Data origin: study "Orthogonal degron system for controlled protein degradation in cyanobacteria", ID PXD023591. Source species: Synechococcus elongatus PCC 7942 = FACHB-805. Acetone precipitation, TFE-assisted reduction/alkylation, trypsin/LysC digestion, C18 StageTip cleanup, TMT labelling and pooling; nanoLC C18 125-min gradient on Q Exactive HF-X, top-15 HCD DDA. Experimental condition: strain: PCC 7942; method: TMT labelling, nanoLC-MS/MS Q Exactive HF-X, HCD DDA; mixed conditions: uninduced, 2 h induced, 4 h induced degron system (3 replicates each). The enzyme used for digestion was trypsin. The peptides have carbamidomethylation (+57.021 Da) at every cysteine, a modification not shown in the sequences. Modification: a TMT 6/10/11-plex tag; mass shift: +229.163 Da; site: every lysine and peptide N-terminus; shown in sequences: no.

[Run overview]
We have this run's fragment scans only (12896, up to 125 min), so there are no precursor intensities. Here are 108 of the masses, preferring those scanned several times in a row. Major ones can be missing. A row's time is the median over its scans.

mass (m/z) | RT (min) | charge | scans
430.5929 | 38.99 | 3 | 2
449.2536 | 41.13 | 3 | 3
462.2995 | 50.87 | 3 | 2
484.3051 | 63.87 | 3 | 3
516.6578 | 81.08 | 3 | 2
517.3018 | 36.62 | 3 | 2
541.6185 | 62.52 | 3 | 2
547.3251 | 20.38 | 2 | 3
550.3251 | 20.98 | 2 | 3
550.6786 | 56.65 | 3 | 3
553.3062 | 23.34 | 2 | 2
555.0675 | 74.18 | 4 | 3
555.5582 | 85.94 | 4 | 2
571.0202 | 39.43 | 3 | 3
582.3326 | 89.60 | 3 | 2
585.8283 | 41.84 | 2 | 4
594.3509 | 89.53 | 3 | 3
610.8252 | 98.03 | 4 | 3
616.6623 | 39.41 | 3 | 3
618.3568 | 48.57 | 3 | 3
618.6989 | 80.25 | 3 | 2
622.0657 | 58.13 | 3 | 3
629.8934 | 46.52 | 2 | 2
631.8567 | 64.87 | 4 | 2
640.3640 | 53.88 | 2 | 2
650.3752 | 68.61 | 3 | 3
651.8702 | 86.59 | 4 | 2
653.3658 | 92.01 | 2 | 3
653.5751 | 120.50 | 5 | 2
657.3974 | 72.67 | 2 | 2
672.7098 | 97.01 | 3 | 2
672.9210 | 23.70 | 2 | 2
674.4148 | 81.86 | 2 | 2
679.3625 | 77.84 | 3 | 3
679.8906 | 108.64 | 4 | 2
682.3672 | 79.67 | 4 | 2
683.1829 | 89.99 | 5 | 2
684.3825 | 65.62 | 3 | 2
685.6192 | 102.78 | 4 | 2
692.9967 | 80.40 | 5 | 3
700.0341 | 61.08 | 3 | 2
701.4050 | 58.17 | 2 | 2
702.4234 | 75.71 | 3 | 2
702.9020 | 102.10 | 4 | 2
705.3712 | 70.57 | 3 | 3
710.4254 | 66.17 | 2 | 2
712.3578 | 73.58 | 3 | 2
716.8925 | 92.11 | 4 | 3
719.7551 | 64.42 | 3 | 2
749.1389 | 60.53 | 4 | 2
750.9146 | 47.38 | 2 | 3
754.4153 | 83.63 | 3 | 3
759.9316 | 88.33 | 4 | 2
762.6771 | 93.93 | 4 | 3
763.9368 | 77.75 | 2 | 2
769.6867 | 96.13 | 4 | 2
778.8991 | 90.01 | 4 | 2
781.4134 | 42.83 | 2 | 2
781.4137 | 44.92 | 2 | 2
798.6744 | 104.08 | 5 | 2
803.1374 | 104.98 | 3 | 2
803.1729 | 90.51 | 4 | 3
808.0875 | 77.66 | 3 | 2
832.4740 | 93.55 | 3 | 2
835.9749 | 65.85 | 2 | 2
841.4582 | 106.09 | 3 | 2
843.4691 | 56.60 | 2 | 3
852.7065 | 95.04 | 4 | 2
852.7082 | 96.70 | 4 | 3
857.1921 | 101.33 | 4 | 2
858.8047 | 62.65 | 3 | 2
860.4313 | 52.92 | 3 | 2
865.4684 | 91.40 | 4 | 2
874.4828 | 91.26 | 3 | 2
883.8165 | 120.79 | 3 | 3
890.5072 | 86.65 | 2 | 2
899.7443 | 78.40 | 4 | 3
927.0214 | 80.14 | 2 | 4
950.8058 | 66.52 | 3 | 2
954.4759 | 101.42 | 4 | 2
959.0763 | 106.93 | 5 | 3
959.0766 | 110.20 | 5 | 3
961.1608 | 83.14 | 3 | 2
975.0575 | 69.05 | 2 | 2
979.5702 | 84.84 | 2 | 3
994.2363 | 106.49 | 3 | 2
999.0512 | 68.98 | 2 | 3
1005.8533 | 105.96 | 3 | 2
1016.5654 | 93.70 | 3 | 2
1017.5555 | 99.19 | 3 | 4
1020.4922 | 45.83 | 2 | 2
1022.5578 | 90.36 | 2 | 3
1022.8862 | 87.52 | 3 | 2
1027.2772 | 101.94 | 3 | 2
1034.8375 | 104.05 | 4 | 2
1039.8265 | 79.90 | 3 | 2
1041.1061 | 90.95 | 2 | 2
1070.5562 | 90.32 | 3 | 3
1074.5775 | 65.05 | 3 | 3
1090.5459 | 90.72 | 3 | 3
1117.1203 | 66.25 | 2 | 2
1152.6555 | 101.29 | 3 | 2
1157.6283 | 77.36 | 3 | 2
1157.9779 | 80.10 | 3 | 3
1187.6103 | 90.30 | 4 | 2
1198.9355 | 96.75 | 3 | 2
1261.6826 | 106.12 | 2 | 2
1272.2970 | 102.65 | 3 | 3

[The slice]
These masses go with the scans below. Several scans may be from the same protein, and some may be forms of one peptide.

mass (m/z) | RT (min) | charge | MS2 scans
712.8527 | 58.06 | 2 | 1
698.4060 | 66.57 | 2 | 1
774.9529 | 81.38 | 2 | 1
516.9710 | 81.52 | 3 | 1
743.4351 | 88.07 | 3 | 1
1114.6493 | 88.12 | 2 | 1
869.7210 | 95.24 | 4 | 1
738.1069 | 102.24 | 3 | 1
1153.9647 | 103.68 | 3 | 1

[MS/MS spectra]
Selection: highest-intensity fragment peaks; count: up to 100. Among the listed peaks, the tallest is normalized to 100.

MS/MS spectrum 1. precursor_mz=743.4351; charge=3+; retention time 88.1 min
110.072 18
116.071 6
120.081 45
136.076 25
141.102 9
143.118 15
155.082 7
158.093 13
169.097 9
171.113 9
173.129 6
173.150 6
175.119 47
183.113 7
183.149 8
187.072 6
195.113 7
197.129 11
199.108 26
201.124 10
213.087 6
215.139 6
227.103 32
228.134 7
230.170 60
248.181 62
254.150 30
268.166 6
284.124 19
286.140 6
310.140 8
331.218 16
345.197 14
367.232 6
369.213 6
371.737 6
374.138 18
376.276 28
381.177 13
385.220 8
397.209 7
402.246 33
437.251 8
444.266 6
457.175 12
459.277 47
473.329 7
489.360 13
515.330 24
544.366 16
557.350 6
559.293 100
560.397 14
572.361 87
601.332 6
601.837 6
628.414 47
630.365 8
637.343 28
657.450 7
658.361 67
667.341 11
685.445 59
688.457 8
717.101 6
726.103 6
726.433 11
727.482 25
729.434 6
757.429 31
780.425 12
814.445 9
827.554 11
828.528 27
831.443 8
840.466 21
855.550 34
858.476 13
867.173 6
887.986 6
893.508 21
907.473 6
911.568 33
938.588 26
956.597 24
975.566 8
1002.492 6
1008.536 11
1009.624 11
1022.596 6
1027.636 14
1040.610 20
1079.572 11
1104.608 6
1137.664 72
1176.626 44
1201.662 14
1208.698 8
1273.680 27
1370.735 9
Ions assigned: 175.119 (y1), 402.246 (y4), 515.330 (y5), 628.414 (y6), 727.482 (y7), 828.528 (y8), 975.566 (y9), 1104.608 (y10), 1201.662 (y11), 601.332 (y11++), 331.218 (b1), 459.277 (b2), 572.361 (b3), 685.445 (b4), 855.550 (b6), 956.597 (b7), 1027.636 (b8), 158.093 (y1-NH3), 385.220 (y4-NH3), 911.568 (y9-CH4SO), 1040.610 (y10-CH4SO), 1137.664 (y11-CH4SO), 1208.698 (y12-CH4SO), 938.588 (b7-H2O), 1009.624 (b8-H2O), 544.366 (a3), 657.450 (a4), 827.554 (a6), 228.134 (int(IGG)), 374.138 (int(PEM[+15.9949])), 230.170 (tag ion), 601.837 (y11++ 13C)
Best candidate: TQLLGLTAPEM[+15.9949]TVLIGGLR
Conf.: confident
Other contenders: none close
Protein: Catalase-peroxidase (katG, Q31MN3)
Probably co-isolated: DVDVVTPPPADILTEVYR/3 at m/z 743.41, with 437.251 (y3), 444.266 (b2), 559.293 (b3), 658.361 (b4), 667.341 (y5), 757.429 (b5), 780.425 (y6), 858.476 (b6), 893.508 (y7), 1008.536 (y8), 1079.572 (y9), 1176.626 (y10), 1273.680 (y11), 1370.735 (y12)

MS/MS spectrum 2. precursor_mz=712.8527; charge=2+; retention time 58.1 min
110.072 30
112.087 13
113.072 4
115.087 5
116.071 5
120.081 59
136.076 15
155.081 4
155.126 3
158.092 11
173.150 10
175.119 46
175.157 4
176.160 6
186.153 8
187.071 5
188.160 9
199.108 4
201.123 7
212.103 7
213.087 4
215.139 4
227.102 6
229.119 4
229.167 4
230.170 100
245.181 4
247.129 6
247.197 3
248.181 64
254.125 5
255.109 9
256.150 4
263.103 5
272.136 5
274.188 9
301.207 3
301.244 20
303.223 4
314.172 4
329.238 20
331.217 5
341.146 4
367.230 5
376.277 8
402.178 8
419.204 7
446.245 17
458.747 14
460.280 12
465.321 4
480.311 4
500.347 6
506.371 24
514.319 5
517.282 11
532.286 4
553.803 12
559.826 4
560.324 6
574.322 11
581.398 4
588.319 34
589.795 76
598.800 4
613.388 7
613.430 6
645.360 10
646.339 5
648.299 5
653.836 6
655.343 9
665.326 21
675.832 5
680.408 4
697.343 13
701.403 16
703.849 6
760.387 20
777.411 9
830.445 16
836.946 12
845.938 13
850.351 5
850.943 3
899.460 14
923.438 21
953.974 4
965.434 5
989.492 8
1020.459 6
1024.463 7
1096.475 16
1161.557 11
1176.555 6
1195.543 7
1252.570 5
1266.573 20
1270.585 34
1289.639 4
Ions assigned: 247.129 (y2), 665.326 (y5), 965.434 (y8), 1096.475 (y9), 329.238 (b1), 460.280 (b2), 574.322 (b3), 645.360 (b4), 760.387 (b5), 458.747 (b6++), 532.286 (b7++), 589.795 (b8++), 646.339 (b9++), 229.119 (y2-H2O), 648.299 (y5-NH3), 899.460 (b6-NH3), 1161.557 (b8-NH3), 301.244 (a1), 703.849 (precursor-H2O++), 419.204 (int(DRF)), 112.087 (immonium R-NH3), 120.081 (immonium F), 230.170 (tag ion)
Best candidate: VMNADRFDLD
Conf.: confident
Other contenders: none close
Protein: Catalase-peroxidase (katG, Q31MN3)

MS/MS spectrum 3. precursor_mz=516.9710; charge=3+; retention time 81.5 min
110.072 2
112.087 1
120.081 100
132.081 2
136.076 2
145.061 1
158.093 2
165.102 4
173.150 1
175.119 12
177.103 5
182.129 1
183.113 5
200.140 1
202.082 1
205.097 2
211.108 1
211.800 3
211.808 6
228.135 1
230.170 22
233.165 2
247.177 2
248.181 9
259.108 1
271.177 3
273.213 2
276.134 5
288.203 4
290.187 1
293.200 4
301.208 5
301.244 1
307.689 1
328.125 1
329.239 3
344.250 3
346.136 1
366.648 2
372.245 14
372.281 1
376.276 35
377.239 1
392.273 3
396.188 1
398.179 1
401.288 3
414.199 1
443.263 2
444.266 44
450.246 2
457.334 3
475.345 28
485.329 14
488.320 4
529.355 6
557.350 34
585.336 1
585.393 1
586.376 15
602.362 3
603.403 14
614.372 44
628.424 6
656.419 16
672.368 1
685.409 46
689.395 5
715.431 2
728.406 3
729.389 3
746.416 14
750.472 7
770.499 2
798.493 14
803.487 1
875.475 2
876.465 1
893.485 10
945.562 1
Ions assigned: 175.119 (y1), 288.203 (y2), 401.288 (y3), 488.320 (y4), 602.362 (y5), 689.395 (y6), 746.416 (y7), 893.485 (y8), 329.239 (b1), 444.266 (b2), 557.350 (b3), 656.419 (b4), 803.487 (b5), 158.093 (y1-NH3), 271.177 (y2-NH3), 585.336 (y5-NH3), 672.368 (y6-NH3), 728.406 (y7-H2O), 729.389 (y7-NH3), 875.475 (y8-H2O), 876.465 (y8-NH3), 301.244 (a1), 529.355 (a3), 628.424 (a4), 145.061 (int(GS)), 177.103 (int(FG-CO)), 202.082 (int(SN)), 205.097 (int(FG)), 346.136 (int(GSNS)), 112.087 (immonium R-NH3), 120.081 (immonium F), 230.170 (tag ion)
Best candidate: VDLVFGSNSILR
Conf.: confident
Other contenders: none close
Protein: Catalase-peroxidase (katG, Q31MN3)
Probably co-isolated: AAIEALFQVK/3 at m/z 516.66, with 372.245 (b2), 376.276 (y1), 475.345 (y2), 485.329 (b3), 603.403 (y3), 614.372 (b4), 685.409 (b5), 750.472 (y4), 798.493 (b6), 945.562 (b7)

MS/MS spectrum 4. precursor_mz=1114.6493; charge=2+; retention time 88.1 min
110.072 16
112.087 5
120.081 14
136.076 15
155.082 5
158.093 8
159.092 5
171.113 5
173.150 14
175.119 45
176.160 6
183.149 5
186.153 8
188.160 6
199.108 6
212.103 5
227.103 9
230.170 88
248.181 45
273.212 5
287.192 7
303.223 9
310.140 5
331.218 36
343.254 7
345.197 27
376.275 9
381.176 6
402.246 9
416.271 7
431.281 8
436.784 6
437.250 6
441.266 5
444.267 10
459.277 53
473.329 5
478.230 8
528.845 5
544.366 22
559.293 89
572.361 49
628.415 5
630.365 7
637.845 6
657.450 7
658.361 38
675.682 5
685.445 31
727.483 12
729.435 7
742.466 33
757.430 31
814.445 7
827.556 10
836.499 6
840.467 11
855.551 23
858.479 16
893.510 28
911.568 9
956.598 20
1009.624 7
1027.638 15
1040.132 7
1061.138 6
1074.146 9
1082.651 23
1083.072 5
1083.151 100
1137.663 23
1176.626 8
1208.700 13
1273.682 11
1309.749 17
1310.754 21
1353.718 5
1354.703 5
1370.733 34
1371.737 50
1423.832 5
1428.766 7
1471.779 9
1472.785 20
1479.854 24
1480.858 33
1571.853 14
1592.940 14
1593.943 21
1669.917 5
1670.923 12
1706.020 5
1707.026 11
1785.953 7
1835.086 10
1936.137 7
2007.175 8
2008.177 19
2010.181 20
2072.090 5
The same neutral mass as scan 1, at another charge and at about the same time. Recurring here: scan 1's b4, b6, b7, b8, y1, y4, y6 and y7.
Ions assigned: 175.119 (y1), 402.246 (y4), 628.415 (y6), 727.483 (y7), 331.218 (b1), 459.277 (b2), 572.361 (b3), 685.445 (b4), 742.466 (b5), 855.551 (b6), 956.598 (b7), 1027.638 (b8), 158.093 (y1-NH3), 911.568 (y9-CH4SO), 1137.663 (y11-CH4SO), 1208.700 (y12-CH4SO), 1309.749 (y13-CH4SO), 1479.854 (y15-CH4SO), 1592.940 (y16-CH4SO), 1706.020 (y17-CH4SO), 441.266 (b2-H2O), 1009.624 (b8-H2O), 303.223 (a1), 431.281 (a2), 544.366 (a3), 657.450 (a4), 827.556 (a6), 1082.651 (precursor-CH4SO++), 112.087 (immonium R-NH3), 230.170 (tag ion), 1310.754 (y13-CH4SO 13C), 1480.858 (y15-CH4SO 13C), 1593.943 (y16-CH4SO 13C)
Best candidate: TQLLGLTAPEM[+15.9949]TVLIGGLR
Conf.: confident
Other contenders: none close
Protein: Catalase-peroxidase (katG, Q31MN3)
Probably co-isolated: DVDVVTPPPADILTEVYR/2 at m/z 1114.61, with 437.250 (y3), 444.267 (b2), 559.293 (b3), 658.361 (b4), 757.430 (b5), 858.479 (b6), 893.510 (y7), 1176.626 (y10), 1273.682 (y11), 1370.733 (y12), 1471.779 (y13), 1669.917 (y15)

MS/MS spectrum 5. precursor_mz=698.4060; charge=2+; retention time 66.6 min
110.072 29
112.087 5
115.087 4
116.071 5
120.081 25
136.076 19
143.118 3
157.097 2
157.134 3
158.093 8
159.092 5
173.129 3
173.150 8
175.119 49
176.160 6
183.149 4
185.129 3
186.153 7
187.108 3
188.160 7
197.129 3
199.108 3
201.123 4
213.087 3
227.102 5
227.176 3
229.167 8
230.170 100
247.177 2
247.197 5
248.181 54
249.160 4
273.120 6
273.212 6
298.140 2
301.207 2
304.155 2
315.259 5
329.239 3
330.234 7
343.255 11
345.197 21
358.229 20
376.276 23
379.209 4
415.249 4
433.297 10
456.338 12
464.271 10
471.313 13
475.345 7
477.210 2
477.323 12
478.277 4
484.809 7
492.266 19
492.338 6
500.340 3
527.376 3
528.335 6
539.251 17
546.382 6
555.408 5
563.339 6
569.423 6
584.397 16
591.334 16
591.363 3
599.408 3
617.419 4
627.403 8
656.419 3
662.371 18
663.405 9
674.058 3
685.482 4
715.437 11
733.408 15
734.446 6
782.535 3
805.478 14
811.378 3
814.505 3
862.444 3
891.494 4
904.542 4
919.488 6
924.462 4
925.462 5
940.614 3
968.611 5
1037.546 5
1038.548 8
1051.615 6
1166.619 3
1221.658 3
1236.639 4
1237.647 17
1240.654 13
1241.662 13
Ions assigned: 376.276 (y1), 477.323 (y2), 663.405 (y3), 734.446 (y4), 805.478 (y5), 904.542 (y6), 1051.615 (y7), 345.197 (b1), 492.266 (b2), 591.334 (b3), 662.371 (b4), 733.408 (b5), 919.488 (b6), 464.271 (a2), 563.339 (a3), 891.494 (a6), 120.081 (immonium F), 159.092 (immonium W), 230.170 (tag ion)
Best candidate: DFVAAWTK
Conf.: confident
Other contenders: none close
Protein: Catalase-peroxidase (katG, Q31MN3)

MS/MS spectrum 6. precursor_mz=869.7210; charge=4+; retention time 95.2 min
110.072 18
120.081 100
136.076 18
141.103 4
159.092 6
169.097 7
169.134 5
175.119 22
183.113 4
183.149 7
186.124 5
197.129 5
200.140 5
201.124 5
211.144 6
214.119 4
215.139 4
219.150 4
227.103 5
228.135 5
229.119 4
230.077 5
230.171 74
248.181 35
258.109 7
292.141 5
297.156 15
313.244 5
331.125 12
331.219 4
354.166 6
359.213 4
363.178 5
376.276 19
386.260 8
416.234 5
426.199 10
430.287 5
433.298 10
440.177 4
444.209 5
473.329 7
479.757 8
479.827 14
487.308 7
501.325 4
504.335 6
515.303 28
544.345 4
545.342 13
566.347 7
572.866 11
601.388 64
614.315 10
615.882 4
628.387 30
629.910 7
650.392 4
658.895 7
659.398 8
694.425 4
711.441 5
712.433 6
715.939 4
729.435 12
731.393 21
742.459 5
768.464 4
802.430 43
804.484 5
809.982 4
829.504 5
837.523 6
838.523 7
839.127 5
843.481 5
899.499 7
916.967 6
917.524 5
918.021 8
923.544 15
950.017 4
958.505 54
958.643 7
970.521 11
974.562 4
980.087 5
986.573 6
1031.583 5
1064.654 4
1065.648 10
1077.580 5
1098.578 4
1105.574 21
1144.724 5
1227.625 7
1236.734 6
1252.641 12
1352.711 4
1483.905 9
Ions assigned: 376.276 (y1), 433.298 (y2), 504.335 (y3), 601.388 (y4), 958.643 (y5), 479.827 (y5++), 1144.724 (y6), 572.866 (y6++), 359.213 (b1), 416.234 (b2), 515.303 (b3), 628.387 (b4), 729.435 (b5), 843.481 (b6), 958.505 (b7), 1105.574 (b8), 1252.641 (b9), 331.219 (a1), 487.308 (a3), 1077.580 (a8), 141.103 (int(PA-CO)), 169.097 (int(PA)), 186.124 (int(VN-CO)), 197.129 (int(LT-H2O)), 200.140 (int(NL-CO)), 214.119 (int(VN)), 215.139 (int(LT)), 228.135 (int(NL)), 230.077 (int(ND)), 331.125 (int(TND)), 444.209 (int(LTND)), 544.345 (int(WK)), 712.433 (int(WKPA)), 120.081 (immonium F), 136.076 (immonium Y), 159.092 (immonium W), 230.171 (tag ion)
Best candidate: EGVLTNDFFVNLTDM[+15.9949]NYLWKPAGK
Conf.: confident
Other contenders: none close
Protein: Catalase-peroxidase (katG, Q31MN3)

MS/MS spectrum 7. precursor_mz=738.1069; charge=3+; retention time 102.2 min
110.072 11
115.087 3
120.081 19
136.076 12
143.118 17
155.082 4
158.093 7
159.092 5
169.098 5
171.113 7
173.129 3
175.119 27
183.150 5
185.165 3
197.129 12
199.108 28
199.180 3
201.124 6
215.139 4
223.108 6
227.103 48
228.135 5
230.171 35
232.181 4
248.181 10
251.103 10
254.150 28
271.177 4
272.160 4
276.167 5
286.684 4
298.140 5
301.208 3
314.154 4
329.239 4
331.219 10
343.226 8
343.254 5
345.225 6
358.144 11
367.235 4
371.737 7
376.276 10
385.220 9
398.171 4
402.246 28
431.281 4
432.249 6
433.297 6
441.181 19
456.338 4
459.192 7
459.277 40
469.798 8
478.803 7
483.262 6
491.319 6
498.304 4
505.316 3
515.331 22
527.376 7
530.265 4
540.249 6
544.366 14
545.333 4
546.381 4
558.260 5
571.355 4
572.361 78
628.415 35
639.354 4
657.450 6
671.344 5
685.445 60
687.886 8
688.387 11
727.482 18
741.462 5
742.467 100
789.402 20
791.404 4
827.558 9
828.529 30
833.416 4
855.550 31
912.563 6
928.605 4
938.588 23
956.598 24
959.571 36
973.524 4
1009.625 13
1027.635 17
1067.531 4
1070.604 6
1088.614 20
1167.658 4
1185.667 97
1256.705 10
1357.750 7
Relative to scan 1, the neutral mass is about 15.98 Da lighter. Recurring here: that scan's b7, b8, y1, y4, y5, y6, y7 and y8. Moved by the same mass: scan 1's y9 to 959.571, y10 to 1088.614, y11 to 1185.667.
Ions assigned: 175.119 (y1), 345.225 (y3), 402.246 (y4), 515.331 (y5), 628.415 (y6), 727.482 (y7), 828.529 (y8), 959.571 (y9), 1088.614 (y10), 1185.667 (y11), 1256.705 (y12), 1357.750 (y13), 331.219 (b1), 459.277 (b2), 572.361 (b3), 685.445 (b4), 742.467 (b5), 855.550 (b6), 956.598 (b7), 1027.635 (b8), 158.093 (y1-NH3), 271.177 (y2-NH3), 385.220 (y4-NH3), 498.304 (y5-NH3), 1070.604 (y10-H2O), 1167.658 (y11-H2O), 938.588 (b7-H2O), 1009.625 (b8-H2O), 431.281 (a2), 544.366 (a3), 657.450 (a4), 827.558 (a6), 928.605 (a7), 143.118 (int(LG-CO)), 169.098 (int(AP)), 171.113 (int(LG)), 173.129 (int(TV-CO)), 197.129 (int(LT-H2O)), 199.108 (int(PE-CO)), 201.124 (int(TV)), 215.139 (int(LT)), 227.103 (int(PE)), 228.135 (int(IGG)), 254.150 (int(GLT-H2O)), 272.160 (int(GLT)), 298.140 (int(APE)), 358.144 (int(PEM)), 459.192 (int(PEMT)), 558.260 (int(PEMTV)), 671.344 (int(PEMTVL)), 230.171 (tag ion)
Best candidate: TQLLGLTAPEMTVLIGGLR
Conf.: confident
Other contenders: none close
Protein: Catalase-peroxidase (katG, Q31MN3)

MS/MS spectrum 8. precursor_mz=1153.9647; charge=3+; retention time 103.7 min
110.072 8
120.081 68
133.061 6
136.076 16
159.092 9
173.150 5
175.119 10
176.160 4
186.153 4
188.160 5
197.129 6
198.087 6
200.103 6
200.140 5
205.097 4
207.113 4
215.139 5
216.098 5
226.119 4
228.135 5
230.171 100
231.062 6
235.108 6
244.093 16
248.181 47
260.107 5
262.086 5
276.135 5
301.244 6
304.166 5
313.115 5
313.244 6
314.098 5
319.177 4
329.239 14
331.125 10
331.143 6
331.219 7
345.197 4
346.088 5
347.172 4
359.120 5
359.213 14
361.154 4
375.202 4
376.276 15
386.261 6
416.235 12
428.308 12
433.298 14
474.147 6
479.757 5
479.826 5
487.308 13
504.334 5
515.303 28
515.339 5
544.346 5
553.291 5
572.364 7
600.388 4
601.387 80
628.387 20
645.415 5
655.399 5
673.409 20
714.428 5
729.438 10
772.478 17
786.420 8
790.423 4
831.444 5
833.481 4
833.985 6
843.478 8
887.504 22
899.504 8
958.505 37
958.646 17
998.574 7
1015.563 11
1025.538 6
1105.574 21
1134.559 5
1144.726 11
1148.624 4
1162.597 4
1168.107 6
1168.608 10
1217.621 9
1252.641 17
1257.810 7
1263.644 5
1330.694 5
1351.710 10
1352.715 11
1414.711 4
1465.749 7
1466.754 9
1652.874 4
Relative to scan 6, the neutral mass is about 15.98 Da lighter. The peaks in common include that scan's b9, y1, y2, y3, y4, y5, y5++ and y6.
Ions assigned: 376.276 (y1), 433.298 (y2), 504.334 (y3), 601.387 (y4), 958.646 (y5), 479.826 (y5++), 1144.726 (y6), 1257.810 (y7), 833.481 (y10++), 359.213 (b1), 416.235 (b2), 515.303 (b3), 628.387 (b4), 729.438 (b5), 843.478 (b6), 958.505 (b7), 1105.574 (b8), 1252.641 (b9), 1351.710 (b10), 1465.749 (b11), 331.219 (a1), 487.308 (a3), 600.388 (a4), 197.129 (int(LT-H2O)), 198.087 (int(TN-H2O)), 200.140 (int(NL-CO)), 215.139 (int(LT)), 216.098 (int(TN)), 226.119 (int(PAG)), 228.135 (int(NL)), 313.115 (int(TND-H2O)), 331.125 (int(TND)), 544.346 (int(WK)), 120.081 (immonium F), 136.076 (immonium Y), 159.092 (immonium W), 230.171 (tag ion), 833.985 (y10++ 13C), 1352.715 (b10 13C), 1466.754 (b11 13C)
Best candidate: EGVLTNDFFVNLTDMNYLWKPAGK
Conf.: confident
Other contenders: none close
Protein: Catalase-peroxidase (katG, Q31MN3)

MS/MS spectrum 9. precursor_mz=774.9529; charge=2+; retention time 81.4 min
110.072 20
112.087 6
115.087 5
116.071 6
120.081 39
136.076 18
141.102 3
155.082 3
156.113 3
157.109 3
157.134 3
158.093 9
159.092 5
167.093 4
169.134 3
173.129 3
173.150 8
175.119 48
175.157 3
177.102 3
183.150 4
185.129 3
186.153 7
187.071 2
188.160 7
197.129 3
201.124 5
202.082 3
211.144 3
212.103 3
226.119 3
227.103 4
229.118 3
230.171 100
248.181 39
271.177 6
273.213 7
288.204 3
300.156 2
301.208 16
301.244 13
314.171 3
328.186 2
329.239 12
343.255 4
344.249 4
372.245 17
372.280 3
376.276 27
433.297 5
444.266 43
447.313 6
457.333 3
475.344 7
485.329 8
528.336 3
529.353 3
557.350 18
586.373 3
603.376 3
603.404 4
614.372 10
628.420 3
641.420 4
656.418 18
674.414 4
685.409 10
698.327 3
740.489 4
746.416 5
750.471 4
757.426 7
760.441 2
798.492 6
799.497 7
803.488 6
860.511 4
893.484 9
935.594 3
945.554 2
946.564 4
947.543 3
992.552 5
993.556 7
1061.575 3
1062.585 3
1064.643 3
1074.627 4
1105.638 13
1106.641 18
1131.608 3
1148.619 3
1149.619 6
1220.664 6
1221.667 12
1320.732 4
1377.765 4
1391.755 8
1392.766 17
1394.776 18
Same neutral mass as scan 3, at another charge and at about the same time. The peaks in common include that scan's b2, b3, b4, b5, y1, y2, y7 and y8.
Ions assigned: 175.119 (y1), 288.204 (y2), 746.416 (y7), 893.484 (y8), 992.552 (y9), 1105.638 (y10), 1220.664 (y11), 329.239 (b1), 444.266 (b2), 557.350 (b3), 656.418 (b4), 803.488 (b5), 860.511 (b6), 947.543 (b7), 1061.575 (b8), 1148.619 (b9), 157.109 (y1-H2O), 158.093 (y1-NH3), 271.177 (y2-NH3), 301.244 (a1), 529.353 (a3), 628.420 (a4), 328.186 (int(DLV)), 112.087 (immonium R-NH3), 120.081 (immonium F), 230.171 (tag ion), 1062.585 (b8 13C), 1106.641 (y10 13C)
Best candidate: VDLVFGSNSILR
Conf.: confident
Other contenders: none close
Protein: Catalase-peroxidase (katG, Q31MN3)
Probably co-isolated: AAIEALFQVK/2 at m/z 774.49, with 372.245 (b2), 376.276 (y1), 475.344 (y2), 485.329 (b3), 603.404 (y3), 614.372 (b4), 685.409 (b5), 750.471 (y4), 798.492 (b6)

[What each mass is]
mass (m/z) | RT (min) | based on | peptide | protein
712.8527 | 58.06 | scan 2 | VMNADRFDLD | katG
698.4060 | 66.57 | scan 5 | DFVAAWTK | katG
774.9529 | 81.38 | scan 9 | VDLVFGSNSILR | katG
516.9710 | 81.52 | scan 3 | VDLVFGSNSILR | katG
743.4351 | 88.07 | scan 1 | TQLLGLTAPEM[+15.9949]TVLIGGLR | katG
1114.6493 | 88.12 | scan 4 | TQLLGLTAPEM[+15.9949]TVLIGGLR | katG
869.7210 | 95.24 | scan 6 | EGVLTNDFFVNLTDM[+15.9949]NYLWKPAGK | katG
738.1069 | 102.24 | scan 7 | TQLLGLTAPEMTVLIGGLR | katG
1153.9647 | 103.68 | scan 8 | EGVLTNDFFVNLTDMNYLWKPAGK | katG

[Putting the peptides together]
- Scans 1, 2, 3, 4, 5, 6, 7, 8 and 9: 5 peptides of Catalase-peroxidase (katG, Q31MN3). These scans cover residues 595-613, 631-654, 674-685 and 703-720 of its 720 residues.